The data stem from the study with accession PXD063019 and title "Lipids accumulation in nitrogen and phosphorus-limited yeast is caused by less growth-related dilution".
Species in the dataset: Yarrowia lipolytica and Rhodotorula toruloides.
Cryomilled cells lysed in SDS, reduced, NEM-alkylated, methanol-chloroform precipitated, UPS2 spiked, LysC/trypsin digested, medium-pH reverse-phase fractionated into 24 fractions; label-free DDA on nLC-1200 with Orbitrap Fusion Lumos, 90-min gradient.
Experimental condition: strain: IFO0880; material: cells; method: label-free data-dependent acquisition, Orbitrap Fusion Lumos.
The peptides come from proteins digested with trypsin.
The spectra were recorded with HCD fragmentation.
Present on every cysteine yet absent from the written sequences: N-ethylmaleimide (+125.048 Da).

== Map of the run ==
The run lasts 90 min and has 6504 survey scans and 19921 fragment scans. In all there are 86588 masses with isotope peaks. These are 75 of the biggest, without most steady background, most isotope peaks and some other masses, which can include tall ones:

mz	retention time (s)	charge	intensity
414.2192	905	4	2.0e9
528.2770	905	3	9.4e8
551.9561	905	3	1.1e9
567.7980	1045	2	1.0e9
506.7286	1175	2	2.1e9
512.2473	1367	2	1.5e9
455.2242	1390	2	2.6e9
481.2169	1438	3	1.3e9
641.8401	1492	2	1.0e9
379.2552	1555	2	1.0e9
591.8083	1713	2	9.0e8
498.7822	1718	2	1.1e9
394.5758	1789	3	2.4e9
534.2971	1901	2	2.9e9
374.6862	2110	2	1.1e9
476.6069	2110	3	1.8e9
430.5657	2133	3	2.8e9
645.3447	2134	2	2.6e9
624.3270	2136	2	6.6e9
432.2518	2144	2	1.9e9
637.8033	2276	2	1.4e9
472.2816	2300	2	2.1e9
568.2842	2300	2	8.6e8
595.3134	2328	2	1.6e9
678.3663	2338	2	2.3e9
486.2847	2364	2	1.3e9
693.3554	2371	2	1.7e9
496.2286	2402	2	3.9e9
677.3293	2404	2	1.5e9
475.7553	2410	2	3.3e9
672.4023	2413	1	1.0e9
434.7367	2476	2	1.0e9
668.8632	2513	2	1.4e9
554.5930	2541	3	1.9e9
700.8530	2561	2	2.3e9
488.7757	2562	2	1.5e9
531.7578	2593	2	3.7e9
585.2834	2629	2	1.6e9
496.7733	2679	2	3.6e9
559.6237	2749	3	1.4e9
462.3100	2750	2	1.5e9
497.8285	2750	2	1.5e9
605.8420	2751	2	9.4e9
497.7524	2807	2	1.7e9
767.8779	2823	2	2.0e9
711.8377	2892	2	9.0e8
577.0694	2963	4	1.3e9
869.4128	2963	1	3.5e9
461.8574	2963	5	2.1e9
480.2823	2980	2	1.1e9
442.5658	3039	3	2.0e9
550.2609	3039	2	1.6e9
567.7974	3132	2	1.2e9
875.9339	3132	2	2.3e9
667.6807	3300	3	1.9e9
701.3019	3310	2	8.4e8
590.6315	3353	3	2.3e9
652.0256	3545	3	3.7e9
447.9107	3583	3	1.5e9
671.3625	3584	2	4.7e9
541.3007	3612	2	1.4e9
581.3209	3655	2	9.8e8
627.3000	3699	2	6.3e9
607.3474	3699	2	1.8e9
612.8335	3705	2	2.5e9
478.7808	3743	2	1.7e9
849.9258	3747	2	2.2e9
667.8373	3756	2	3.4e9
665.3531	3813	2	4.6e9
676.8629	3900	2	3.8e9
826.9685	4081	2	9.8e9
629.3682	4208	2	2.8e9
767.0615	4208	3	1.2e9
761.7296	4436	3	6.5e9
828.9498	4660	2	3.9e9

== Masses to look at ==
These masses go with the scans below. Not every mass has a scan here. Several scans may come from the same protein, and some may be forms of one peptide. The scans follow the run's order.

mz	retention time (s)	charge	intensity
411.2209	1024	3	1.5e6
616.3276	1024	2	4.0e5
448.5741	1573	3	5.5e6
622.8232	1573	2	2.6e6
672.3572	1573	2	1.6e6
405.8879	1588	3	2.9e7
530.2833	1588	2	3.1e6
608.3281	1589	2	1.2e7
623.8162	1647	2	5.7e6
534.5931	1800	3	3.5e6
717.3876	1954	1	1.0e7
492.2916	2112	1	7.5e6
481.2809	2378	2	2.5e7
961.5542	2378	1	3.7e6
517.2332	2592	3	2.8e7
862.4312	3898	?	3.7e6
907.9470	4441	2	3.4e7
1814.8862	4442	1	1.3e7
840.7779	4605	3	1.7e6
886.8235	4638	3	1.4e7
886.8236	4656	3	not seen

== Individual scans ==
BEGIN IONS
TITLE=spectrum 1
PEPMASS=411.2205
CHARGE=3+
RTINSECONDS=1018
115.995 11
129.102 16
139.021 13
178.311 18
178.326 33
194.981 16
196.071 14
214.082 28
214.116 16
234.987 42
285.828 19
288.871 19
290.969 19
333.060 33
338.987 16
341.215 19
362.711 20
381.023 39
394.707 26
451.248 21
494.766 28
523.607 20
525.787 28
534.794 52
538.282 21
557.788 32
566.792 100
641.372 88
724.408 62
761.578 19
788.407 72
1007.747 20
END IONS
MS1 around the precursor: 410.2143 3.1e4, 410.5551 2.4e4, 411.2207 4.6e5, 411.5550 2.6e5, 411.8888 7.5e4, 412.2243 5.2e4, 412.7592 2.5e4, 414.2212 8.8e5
Top candidate: VGSSIM[Oxidation]GSRPPK
How sure: high
Also possible: nothing close
From: Pyridoxal phosphate homeostasis protein (AAT19DRAFT_12408, A0A2T0AG73)
Peak assignments:
m/z 341.215: y3
m/z 641.372: y6
m/z 788.407: y7
m/z 394.707: y7(2+)
m/z 451.248: y8(2+)
m/z 494.766: y9(2+)
m/z 538.282: y10(2+)
m/z 566.792: y11(2+)
m/z 724.408: y7-CH4SO
m/z 362.711: y7-CH4SO(2+)
m/z 534.794: y11-CH4SO(2+)
m/z 557.788: y11-H2O(2+)
m/z 129.102: a2

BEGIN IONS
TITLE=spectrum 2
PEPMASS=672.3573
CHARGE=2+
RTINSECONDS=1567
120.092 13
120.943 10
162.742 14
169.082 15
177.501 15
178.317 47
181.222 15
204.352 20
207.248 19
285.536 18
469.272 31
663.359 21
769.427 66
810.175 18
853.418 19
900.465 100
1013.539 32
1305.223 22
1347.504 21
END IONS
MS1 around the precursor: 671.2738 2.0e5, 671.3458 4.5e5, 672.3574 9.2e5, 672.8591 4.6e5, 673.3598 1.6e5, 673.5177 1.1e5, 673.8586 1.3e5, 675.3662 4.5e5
Top candidate: VGSSIMGSRPPKQ
How sure: fairly high
Also possible: nothing close
From: Pyridoxal phosphate homeostasis protein (AAT19DRAFT_12408, A0A2T0AG73)
Peak assignments:
m/z 469.272: y4
m/z 769.427: y7
m/z 900.465: y8
m/z 1013.539: y9
m/z 663.359: prec-H2O(2+)

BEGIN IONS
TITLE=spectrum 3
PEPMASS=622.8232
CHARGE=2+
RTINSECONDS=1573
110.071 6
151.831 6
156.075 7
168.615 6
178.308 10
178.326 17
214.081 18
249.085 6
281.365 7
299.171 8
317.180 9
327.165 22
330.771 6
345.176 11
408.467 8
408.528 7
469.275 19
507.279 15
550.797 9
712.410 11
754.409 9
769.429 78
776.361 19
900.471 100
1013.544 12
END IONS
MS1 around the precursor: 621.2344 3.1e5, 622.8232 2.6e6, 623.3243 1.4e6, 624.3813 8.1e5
Compared with scan 2, this peptide measures about 99.07 Da lighter. The two peak together, so the shorter may have broken off the longer in the ion source. The peaks in common include scan 2's y4, y7, y8 and y9.
Top candidate: GSSIMGSRPPKQ
How sure: high
Also possible: nothing close
From: Pyridoxal phosphate homeostasis protein (AAT19DRAFT_12408, A0A2T0AG73)
Peak assignments:
m/z 469.275: y4
m/z 712.410: y6
m/z 769.429: y7
m/z 900.471: y8
m/z 1013.544: y9
m/z 507.279: y9(2+)
m/z 550.797: y10(2+)
m/z 345.176: b4
m/z 776.361: b8
m/z 214.081: b3-H2O
m/z 327.165: b4-H2O
m/z 317.180: a4

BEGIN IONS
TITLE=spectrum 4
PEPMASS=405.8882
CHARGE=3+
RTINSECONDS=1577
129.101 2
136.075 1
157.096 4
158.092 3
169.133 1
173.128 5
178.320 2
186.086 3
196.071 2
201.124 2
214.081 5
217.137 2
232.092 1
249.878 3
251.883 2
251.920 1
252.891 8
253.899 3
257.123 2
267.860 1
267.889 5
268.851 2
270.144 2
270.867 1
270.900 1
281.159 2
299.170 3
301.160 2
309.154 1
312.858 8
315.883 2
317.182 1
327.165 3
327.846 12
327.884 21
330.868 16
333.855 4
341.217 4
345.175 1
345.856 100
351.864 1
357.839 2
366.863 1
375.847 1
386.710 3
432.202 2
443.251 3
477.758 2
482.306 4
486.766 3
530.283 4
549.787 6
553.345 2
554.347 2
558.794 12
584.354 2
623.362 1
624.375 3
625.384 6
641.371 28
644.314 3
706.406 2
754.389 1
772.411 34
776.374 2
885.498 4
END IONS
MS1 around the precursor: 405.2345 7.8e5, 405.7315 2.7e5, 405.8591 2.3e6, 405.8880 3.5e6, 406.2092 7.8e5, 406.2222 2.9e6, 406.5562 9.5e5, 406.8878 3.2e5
Against scan 1, the neutral mass is about 16.00 Da lighter. The peaks in common include that scan's y3 and y6. Moved by the same mass, divided by the ion's charge: scan 1's y7 to 772.411, y7(2+) to 386.710, y8(2+) to 443.251, y9(2+) to 486.766, y10(2+) to 530.283.
Top candidate: VGSSIMGSRPPK
How sure: high
Also possible: nothing close
From: Pyridoxal phosphate homeostasis protein (AAT19DRAFT_12408, A0A2T0AG73)
Peak assignments:
m/z 341.217: y3
m/z 584.354: y5
m/z 641.371: y6
m/z 772.411: y7
m/z 386.710: y7(2+)
m/z 885.498: y8
m/z 443.251: y8(2+)
m/z 486.766: y9(2+)
m/z 530.283: y10(2+)
m/z 558.794: y11(2+)
m/z 157.096: b2
m/z 623.362: y6-H2O
m/z 477.758: y9-H2O(2+)
m/z 549.787: y11-H2O(2+)
m/z 129.101: a2
m/z 214.081: internal GSS-H2O
m/z 232.092: internal GSS
m/z 301.160: internal GSR
m/z 345.175: internal GSSI
m/z 432.202: internal MGSR

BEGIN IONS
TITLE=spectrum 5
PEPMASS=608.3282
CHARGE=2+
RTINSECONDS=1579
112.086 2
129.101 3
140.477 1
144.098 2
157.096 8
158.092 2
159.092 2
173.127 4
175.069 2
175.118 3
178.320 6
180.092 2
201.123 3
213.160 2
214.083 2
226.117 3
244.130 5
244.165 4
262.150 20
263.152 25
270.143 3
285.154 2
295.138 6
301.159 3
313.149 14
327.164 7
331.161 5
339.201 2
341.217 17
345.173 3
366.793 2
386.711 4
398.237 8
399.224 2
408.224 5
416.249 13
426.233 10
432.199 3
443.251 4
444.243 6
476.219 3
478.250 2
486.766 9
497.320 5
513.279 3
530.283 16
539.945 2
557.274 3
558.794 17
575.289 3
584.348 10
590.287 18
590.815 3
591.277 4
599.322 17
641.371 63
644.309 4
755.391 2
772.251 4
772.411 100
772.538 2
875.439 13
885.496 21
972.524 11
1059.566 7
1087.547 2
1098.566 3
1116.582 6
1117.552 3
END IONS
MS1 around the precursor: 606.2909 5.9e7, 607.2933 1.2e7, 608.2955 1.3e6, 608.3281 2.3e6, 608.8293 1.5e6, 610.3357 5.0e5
The same neutral mass as scan 4, at another charge and at about the same time. Shared peaks include that scan's y6, y7, y7(2+), y8, y8(2+), y9(2+), y10(2+) and y11(2+).
Top candidate: VGSSIMGSRPPK
How sure: high
Also possible: nothing close
From: Pyridoxal phosphate homeostasis protein (AAT19DRAFT_12408, A0A2T0AG73)
Peak assignments:
m/z 244.165: y2
m/z 341.217: y3
m/z 497.320: y4
m/z 584.348: y5
m/z 641.371: y6
m/z 772.411: y7
m/z 386.711: y7(2+)
m/z 885.496: y8
m/z 443.251: y8(2+)
m/z 972.524: y9
m/z 486.766: y9(2+)
m/z 1059.566: y10
m/z 530.283: y10(2+)
m/z 1116.582: y11
m/z 558.794: y11(2+)
m/z 157.096: b2
m/z 244.130: b3
m/z 331.161: b4
m/z 444.243: b5
m/z 575.289: b6
m/z 875.439: b9
m/z 755.391: y7-NH3
m/z 478.250: y9-NH3(2+)
m/z 1098.566: y11-H2O
m/z 226.117: b3-H2O
m/z 313.149: b4-H2O
m/z 426.233: b5-H2O
m/z 557.274: b6-H2O
m/z 129.101: a2
m/z 416.249: a5
m/z 599.322: prec-H2O(2+)
m/z 173.127: internal SI-CO
m/z 175.069: internal SS
m/z 201.123: internal SI
m/z 301.159: internal GSR
m/z 345.173: internal GSSI
m/z 432.199: internal MGSR
m/z 112.086: Imm-R-NH3

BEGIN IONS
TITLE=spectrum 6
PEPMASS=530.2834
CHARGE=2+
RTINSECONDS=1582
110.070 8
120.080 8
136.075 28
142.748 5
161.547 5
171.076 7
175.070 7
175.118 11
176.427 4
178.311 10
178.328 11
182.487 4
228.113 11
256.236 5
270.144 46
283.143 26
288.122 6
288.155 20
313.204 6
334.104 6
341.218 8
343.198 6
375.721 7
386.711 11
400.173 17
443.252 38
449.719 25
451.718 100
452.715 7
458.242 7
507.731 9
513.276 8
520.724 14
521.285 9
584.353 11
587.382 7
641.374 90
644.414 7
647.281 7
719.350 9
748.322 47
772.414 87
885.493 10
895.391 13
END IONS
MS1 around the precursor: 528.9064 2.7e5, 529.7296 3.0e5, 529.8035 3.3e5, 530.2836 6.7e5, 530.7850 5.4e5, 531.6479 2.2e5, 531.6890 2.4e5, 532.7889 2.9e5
Compared with scan 5, this peptide measures about 156.09 Da lighter. The two peak together, so the shorter may have broken off the longer in the ion source. Recurring here: that scan's y3, y5, y6, y7, y7(2+), y8 and y8(2+). Shifted by that mass: scan 5's b4 to 175.070 (b2 here), b5 to 288.155 (b3 here), b9 to 719.350 (b7 here).
Top candidate: SSIMGSRPPK
How sure: high
Also possible: nothing close
From: Pyridoxal phosphate homeostasis protein (AAT19DRAFT_12408, A0A2T0AG73)
Peak assignments:
m/z 341.218: y3
m/z 584.353: y5
m/z 641.374: y6
m/z 772.414: y7
m/z 386.711: y7(2+)
m/z 885.493: y8
m/z 443.252: y8(2+)
m/z 175.070: b2
m/z 288.155: b3
m/z 719.350: b7
m/z 270.144: b3-H2O
m/z 521.285: prec-H2O(2+)

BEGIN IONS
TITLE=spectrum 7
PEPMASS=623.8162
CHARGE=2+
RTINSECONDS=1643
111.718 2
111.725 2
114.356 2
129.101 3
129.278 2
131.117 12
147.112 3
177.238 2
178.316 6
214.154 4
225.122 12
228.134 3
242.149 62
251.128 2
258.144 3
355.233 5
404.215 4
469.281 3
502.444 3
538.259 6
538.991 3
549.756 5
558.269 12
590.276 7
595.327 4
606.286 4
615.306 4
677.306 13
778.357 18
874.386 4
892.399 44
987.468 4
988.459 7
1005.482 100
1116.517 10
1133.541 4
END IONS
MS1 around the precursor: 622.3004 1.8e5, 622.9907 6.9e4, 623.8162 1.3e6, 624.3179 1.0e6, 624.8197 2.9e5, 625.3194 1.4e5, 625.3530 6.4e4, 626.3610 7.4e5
Top candidate: IQINTSGEEQK
How sure: high
Also possible: nothing close
From: Pyridoxal phosphate homeostasis protein (AAT19DRAFT_12408, A0A2T0AG73)
Peak assignments:
m/z 147.112: y1
m/z 404.215: y3
m/z 590.276: y5
m/z 677.306: y6
m/z 778.357: y7
m/z 892.399: y8
m/z 1005.482: y9
m/z 1133.541: y10
m/z 242.149: b2
m/z 355.233: b3
m/z 129.101: y1-H2O
m/z 258.144: y2-NH3
m/z 874.386: y8-H2O
m/z 987.468: y9-H2O
m/z 988.459: y9-NH3
m/z 1116.517: y10-NH3
m/z 558.269: y10-H2O(2+)
m/z 225.122: b2-NH3
m/z 214.154: a2
m/z 615.306: prec-NH3(2+)
m/z 228.134: internal IN

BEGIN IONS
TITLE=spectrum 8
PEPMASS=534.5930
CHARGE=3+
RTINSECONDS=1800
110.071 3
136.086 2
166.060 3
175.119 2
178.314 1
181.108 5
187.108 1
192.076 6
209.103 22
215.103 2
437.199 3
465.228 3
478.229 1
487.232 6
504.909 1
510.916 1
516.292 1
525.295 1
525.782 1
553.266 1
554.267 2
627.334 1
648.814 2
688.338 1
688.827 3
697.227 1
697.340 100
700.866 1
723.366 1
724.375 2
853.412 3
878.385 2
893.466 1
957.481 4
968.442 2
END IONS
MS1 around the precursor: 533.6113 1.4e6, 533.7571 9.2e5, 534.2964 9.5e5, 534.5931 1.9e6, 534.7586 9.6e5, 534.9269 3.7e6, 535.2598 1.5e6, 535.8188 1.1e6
Top candidate: AHPYVRPTGADMMR
How sure: fairly high
Also possible: nothing close
From: Uncharacterized protein (AAT19DRAFT_16831, A0A2T0A4G3)
Peak assignments:
m/z 175.119: y1
m/z 437.199: y3
m/z 878.385: y8
m/z 697.340: y12(2+)
m/z 465.228: y12(3+)
m/z 510.916: y13(3+)
m/z 209.103: b2
m/z 525.782: b10(2+)
m/z 648.814: b12(2+)
m/z 688.338: y12-H2O(2+)
m/z 688.827: y12-NH3(2+)
m/z 181.108: a2
m/z 516.292: internal PYVR
m/z 110.071: Imm-H

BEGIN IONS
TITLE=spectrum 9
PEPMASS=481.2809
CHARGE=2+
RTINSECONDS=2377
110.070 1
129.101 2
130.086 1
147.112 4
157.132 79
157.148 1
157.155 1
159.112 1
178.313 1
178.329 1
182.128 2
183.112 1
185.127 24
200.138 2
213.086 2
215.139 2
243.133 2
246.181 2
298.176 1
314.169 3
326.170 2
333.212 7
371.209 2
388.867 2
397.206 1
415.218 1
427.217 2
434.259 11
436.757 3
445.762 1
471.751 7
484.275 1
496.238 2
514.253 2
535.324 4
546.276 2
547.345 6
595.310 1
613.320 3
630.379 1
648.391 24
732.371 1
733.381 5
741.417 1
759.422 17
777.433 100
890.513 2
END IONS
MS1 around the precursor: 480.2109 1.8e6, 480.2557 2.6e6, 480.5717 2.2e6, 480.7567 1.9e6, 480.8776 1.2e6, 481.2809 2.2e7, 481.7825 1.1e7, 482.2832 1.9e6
Top candidate: AIETLTSVK
How sure: high
Also possible: nothing close
From: Pyridoxal phosphate homeostasis protein (AAT19DRAFT_12408, A0A2T0AG73)
Peak assignments:
m/z 147.112: y1
m/z 246.181: y2
m/z 333.212: y3
m/z 434.259: y4
m/z 547.345: y5
m/z 648.391: y6
m/z 777.433: y7
m/z 890.513: y8
m/z 445.762: y8(2+)
m/z 185.127: b2
m/z 314.169: b3
m/z 415.218: b4
m/z 129.101: y1-H2O
m/z 130.086: y1-NH3
m/z 630.379: y6-H2O
m/z 759.422: y7-H2O
m/z 436.757: y8-H2O(2+)
m/z 397.206: b4-H2O
m/z 157.132: a2
m/z 215.139: internal TL
m/z 243.133: internal IE

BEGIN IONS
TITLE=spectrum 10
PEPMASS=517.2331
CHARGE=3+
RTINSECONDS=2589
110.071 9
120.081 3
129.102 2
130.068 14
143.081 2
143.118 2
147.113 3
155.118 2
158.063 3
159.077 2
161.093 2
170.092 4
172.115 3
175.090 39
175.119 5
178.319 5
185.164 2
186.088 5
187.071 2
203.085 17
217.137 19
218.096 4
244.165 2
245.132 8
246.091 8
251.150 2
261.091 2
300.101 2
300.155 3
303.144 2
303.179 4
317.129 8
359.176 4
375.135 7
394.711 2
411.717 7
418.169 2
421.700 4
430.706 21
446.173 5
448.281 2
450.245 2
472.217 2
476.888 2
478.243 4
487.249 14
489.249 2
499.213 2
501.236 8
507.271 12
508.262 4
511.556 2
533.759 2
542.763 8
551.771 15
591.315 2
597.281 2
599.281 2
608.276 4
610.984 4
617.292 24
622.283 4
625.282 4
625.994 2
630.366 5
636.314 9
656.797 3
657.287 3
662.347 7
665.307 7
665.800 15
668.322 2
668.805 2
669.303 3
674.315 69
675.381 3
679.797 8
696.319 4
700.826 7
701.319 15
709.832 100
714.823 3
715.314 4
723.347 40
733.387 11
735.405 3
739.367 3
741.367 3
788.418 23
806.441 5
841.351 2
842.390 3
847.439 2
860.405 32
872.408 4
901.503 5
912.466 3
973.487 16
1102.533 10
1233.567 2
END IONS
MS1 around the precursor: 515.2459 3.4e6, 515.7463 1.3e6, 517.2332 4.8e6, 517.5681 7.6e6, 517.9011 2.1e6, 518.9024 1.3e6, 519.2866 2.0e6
Top candidate: MANMELHSEGFGAR
How sure: high
Also possible: nothing close
From: BY PROTMAP: gi|342321531|gb|EGU13464.1| ATP-dependent RNA helicase DBP8 [Rhodotorula glutinis ATCC 204091] (FGENESH: predicted gene_8.305, A0A0K3CFT9)
Peak assignments:
m/z 175.119: y1
m/z 303.179: y3
m/z 450.245: y4
m/z 507.271: y5
m/z 636.314: y6
m/z 723.347: y7
m/z 860.405: y8
m/z 430.706: y8(2+)
m/z 973.487: y9
m/z 487.249: y9(2+)
m/z 1102.533: y10
m/z 551.771: y10(2+)
m/z 1233.567: y11
m/z 617.292: y11(2+)
m/z 674.315: y12(2+)
m/z 709.832: y13(2+)
m/z 203.085: b2
m/z 317.129: b3
m/z 842.390: y8-H2O
m/z 421.700: y8-H2O(2+)
m/z 478.243: y9-H2O(2+)
m/z 542.763: y10-H2O(2+)
m/z 665.307: y12-H2O(2+)
m/z 665.800: y12-NH3(2+)
m/z 700.826: y13-H2O(2+)
m/z 701.319: y13-NH3(2+)
m/z 300.101: b3-NH3
m/z 175.090: a2
m/z 511.556: prec-NH3(3+)
m/z 159.077: internal EG-CO
m/z 186.088: internal AN
m/z 187.071: internal EG
m/z 218.096: internal NM-CO
m/z 246.091: internal NM
m/z 251.150: internal LH
m/z 261.091: internal ME
m/z 375.135: internal NME
m/z 446.173: internal ANME
m/z 110.071: Imm-H
m/z 120.081: Imm-F

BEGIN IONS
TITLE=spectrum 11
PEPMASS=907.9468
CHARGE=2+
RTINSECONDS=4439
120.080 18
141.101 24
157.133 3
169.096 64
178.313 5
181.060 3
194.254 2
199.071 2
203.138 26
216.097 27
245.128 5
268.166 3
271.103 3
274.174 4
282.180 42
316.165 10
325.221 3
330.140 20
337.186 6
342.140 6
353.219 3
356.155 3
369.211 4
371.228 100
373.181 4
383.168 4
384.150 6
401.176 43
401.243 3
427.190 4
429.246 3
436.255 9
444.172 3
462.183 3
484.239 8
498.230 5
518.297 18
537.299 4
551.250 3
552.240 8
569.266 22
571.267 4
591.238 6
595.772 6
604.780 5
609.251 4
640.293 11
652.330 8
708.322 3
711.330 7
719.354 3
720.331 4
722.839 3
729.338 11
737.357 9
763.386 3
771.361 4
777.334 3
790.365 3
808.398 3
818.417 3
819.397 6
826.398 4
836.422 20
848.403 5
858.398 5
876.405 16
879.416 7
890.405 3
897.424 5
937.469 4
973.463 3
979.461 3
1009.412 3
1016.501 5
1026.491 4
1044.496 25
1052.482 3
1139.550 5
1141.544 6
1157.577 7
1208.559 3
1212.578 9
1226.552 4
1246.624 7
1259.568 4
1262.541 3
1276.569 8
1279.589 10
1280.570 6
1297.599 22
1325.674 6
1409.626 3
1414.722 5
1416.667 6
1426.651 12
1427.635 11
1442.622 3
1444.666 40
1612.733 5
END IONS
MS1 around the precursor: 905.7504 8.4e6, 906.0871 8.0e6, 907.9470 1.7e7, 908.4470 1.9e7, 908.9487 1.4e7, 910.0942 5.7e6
Top candidate: SQNAPAPAVTDSSAFPALA
How sure: high
Also possible: nothing close
From: BY PROTMAP: gi|472583004|gb|EMS20666.1| Hyaluronan/mRNA-binding protein [Rhodosporidium toruloides NP11] gi|647396661|emb|CDR39100.1| RHTO0S04e01288g1_1 [Rhodosporidium toruloides] (FGENESH: predicted gene_9.307, A0A0K3CKW4)
Peak assignments:
m/z 203.138: y2
m/z 274.174: y3
m/z 371.228: y4
m/z 518.297: y5
m/z 763.386: y8
m/z 979.461: y10
m/z 1246.624: y13
m/z 1414.722: y15
m/z 216.097: b2
m/z 330.140: b3
m/z 401.176: b4
m/z 498.230: b5
m/z 569.266: b6
m/z 737.357: b8
m/z 836.422: b9
m/z 937.469: b10
m/z 1052.482: b11
m/z 1226.552: b13
m/z 1297.599: b14
m/z 1444.666: b15
m/z 1612.733: b17
m/z 353.219: y4-H2O
m/z 199.071: b2-NH3
m/z 383.168: b4-H2O
m/z 384.150: b4-NH3
m/z 551.250: b6-H2O
m/z 552.240: b6-NH3
m/z 719.354: b8-H2O
m/z 720.331: b8-NH3
m/z 818.417: b9-H2O
m/z 819.397: b9-NH3
m/z 1208.559: b13-H2O
m/z 1279.589: b14-H2O
m/z 1280.570: b14-NH3
m/z 1426.651: b15-H2O
m/z 1427.635: b15-NH3
m/z 373.181: a4
m/z 1416.667: a15
m/z 141.101: internal AP-CO
m/z 169.096: internal AP
m/z 245.128: internal FP
m/z 268.166: internal PAV
m/z 282.180: internal PAL
m/z 316.165: internal AFP
m/z 337.186: internal APAP
m/z 369.211: internal PAVT
m/z 429.246: internal FPAL
m/z 436.255: internal PAPAV
m/z 484.239: internal PAVTD
m/z 537.299: internal PAPAVT
m/z 571.267: internal PAVTDS
m/z 120.080: Imm-F

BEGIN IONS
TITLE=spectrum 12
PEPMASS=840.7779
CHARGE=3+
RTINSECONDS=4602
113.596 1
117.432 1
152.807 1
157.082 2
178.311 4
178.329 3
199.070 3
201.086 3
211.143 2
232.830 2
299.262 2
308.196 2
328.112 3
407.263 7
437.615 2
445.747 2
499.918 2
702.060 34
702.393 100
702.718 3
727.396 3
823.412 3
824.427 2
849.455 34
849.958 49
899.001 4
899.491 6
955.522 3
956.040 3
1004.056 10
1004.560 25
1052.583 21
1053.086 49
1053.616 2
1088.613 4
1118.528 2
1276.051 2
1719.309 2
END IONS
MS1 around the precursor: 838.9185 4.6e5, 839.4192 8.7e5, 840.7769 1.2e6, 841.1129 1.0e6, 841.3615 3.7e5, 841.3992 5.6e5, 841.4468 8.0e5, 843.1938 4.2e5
Top candidate: ESEAPPLVPFPYNVARPPVSPTR
How sure: fairly high
Also possible: nothing close
From: Uncharacterized protein (AAT19DRAFT_16831, A0A2T0A4G3)
Peak assignments:
m/z 727.396: y13(2+)
m/z 849.455: y15(2+)
m/z 955.522: y17(2+)
m/z 1004.056: y18(2+)
m/z 1052.583: y19(2+)
m/z 823.412: b8
m/z 199.070: b2-H2O
m/z 328.112: b3-H2O
m/z 308.196: internal PPL
m/z 407.263: internal PPLV
m/z 849.958: y15(2+) iso1
m/z 1053.086: y19(2+) iso1

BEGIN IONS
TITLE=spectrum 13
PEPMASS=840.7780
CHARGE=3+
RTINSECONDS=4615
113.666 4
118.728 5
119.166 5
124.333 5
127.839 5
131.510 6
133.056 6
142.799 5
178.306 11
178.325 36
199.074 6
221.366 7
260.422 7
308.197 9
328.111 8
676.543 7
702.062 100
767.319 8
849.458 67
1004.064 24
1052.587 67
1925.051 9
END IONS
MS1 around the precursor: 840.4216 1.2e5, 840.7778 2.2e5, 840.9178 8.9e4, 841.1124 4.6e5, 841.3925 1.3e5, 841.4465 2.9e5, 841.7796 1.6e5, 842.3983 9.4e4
The same precursor as scan 12 and at about the same time. Shared peaks include scan 12's y15(2+), y18(2+) and y19(2+).
Top candidate: ESEAPPLVPFPYNVARPPVSPTR
How sure: low
Also possible: nothing close
From: Uncharacterized protein (AAT19DRAFT_16831, A0A2T0A4G3), if the peptide is right
Peak assignments:
m/z 849.458: y15(2+)
m/z 1004.064: y18(2+)
m/z 1052.587: y19(2+)
m/z 199.074: b2-H2O
m/z 328.111: b3-H2O
m/z 308.197: internal PPL

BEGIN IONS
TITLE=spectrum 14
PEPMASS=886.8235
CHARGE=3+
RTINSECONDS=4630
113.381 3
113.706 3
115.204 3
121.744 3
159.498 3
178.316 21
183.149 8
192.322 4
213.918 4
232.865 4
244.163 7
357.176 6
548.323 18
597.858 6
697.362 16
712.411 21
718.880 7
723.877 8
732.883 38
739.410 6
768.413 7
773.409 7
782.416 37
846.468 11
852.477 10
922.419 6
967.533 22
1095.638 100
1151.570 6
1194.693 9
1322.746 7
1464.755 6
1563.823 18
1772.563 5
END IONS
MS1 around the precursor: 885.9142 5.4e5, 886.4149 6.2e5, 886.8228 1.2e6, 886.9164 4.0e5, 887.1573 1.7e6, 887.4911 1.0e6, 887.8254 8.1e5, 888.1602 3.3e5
Top candidate: TFRPPIPSAPSGQGAVPIASQIELPK
How sure: fairly high
Also possible: nothing close
From: FGENESH: predicted gene_9.364 protein (FGENESH: predicted gene_9.364, A0A0K3CKD7)
Peak assignments:
m/z 244.163: y2
m/z 1095.638: y10
m/z 548.323: y10(2+)
m/z 597.858: y11(2+)
m/z 846.468: y17(2+)
m/z 712.411: b6
m/z 967.533: b9
m/z 697.362: b14(2+)
m/z 1464.755: b15
m/z 732.883: b15(2+)
m/z 1563.823: b16
m/z 782.416: b16(2+)
m/z 723.877: b15-H2O(2+)
m/z 773.409: b16-H2O(2+)

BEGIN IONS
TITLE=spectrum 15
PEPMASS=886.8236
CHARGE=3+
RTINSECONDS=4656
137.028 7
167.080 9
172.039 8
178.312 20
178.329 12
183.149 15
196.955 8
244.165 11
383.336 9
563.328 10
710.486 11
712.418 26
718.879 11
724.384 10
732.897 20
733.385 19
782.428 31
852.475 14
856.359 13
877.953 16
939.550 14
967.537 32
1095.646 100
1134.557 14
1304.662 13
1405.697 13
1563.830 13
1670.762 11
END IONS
The same precursor as scan 14 and at about the same time. Recurring here: that scan's b6, b9, b15(2+), b16, b16(2+), y2 and y10.
Top candidate: TFRPPIPSAPSGQGAVPIASQIELPK
How sure: low
Also possible: nothing close
From: FGENESH: predicted gene_9.364 protein (FGENESH: predicted gene_9.364, A0A0K3CKD7), if the peptide is right
Peak assignments:
m/z 244.165: y2
m/z 1095.646: y10
m/z 712.418: b6
m/z 967.537: b9
m/z 732.897: b15(2+)
m/z 1563.830: b16
m/z 782.428: b16(2+)
m/z 724.384: b15-NH3(2+)
m/z 939.550: a9

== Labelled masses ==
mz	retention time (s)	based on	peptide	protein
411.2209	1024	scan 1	VGSSIM[Oxidation]GSRPPK	Pyridoxal phosphate homeostasis protein (A0A2T0AG73)
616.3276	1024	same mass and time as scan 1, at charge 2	VGSSIM[Oxidation]GSRPPK	Pyridoxal phosphate homeostasis protein (A0A2T0AG73)
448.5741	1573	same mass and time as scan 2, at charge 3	VGSSIMGSRPPKQ	Pyridoxal phosphate homeostasis protein (A0A2T0AG73)
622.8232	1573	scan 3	GSSIMGSRPPKQ	Pyridoxal phosphate homeostasis protein (A0A2T0AG73)
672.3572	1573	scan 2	VGSSIMGSRPPKQ	Pyridoxal phosphate homeostasis protein (A0A2T0AG73)
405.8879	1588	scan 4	VGSSIMGSRPPK	Pyridoxal phosphate homeostasis protein (A0A2T0AG73)
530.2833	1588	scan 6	SSIMGSRPPK	Pyridoxal phosphate homeostasis protein (A0A2T0AG73)
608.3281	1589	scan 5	VGSSIMGSRPPK	Pyridoxal phosphate homeostasis protein (A0A2T0AG73)
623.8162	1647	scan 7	IQINTSGEEQK	Pyridoxal phosphate homeostasis protein (A0A2T0AG73)
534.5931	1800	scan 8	AHPYVRPTGADMMR	Uncharacterized protein (A0A2T0A4G3)
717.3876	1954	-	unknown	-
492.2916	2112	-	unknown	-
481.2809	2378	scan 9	AIETLTSVK	Pyridoxal phosphate homeostasis protein (A0A2T0AG73)
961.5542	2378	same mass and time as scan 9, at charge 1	AIETLTSVK	Pyridoxal phosphate homeostasis protein (A0A2T0AG73)
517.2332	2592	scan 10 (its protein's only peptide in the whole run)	MANMELHSEGFGAR	BY PROTMAP: gi|342321531|gb|EGU13464.1| ATP-dependent RNA helicase DBP8 [Rhodotorula glutinis ATCC 204091] (A0A0K3CFT9) (rests on one peptide)
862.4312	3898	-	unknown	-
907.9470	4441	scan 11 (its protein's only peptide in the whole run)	SQNAPAPAVTDSSAFPALA	BY PROTMAP: gi|472583004|gb|EMS20666.1| Hyaluronan/mRNA-binding protein [Rhodosporidium toruloides NP11] gi|647396661|emb|CDR39100.1| RHTO0S04e01288g1_1 [Rhodosporidium toruloides] (A0A0K3CKW4) (rests on one peptide)
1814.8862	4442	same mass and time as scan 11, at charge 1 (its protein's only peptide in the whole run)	SQNAPAPAVTDSSAFPALA	BY PROTMAP: gi|472583004|gb|EMS20666.1| Hyaluronan/mRNA-binding protein [Rhodosporidium toruloides NP11] gi|647396661|emb|CDR39100.1| RHTO0S04e01288g1_1 [Rhodosporidium toruloides] (A0A0K3CKW4) (rests on one peptide)
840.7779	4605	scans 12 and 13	ESEAPPLVPFPYNVARPPVSPTR	Uncharacterized protein (A0A2T0A4G3)
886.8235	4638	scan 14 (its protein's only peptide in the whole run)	TFRPPIPSAPSGQGAVPIASQIELPK	FGENESH: predicted gene_9.364 protein (A0A0K3CKD7) (rests on one peptide)
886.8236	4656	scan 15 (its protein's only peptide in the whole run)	TFRPPIPSAPSGQGAVPIASQIELPK (uncertain)	FGENESH: predicted gene_9.364 protein (A0A0K3CKD7), if the peptide is right (rests on one peptide)

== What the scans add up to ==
- Scans 1, 2, 3, 4, 5, 6, 7 and 9: 6 peptides of Pyridoxal phosphate homeostasis protein (AAT19DRAFT_12408, A0A2T0AG73). These scans cover residues 153-161, 185-195 and 310-322 of its 322 residues.
- Scans 8 and 12: 2 peptides of Uncharacterized protein (AAT19DRAFT_16831, A0A2T0A4G3). These scans cover residues 177-190 and 271-293 of its 396 residues. Scan 13 may belong here too.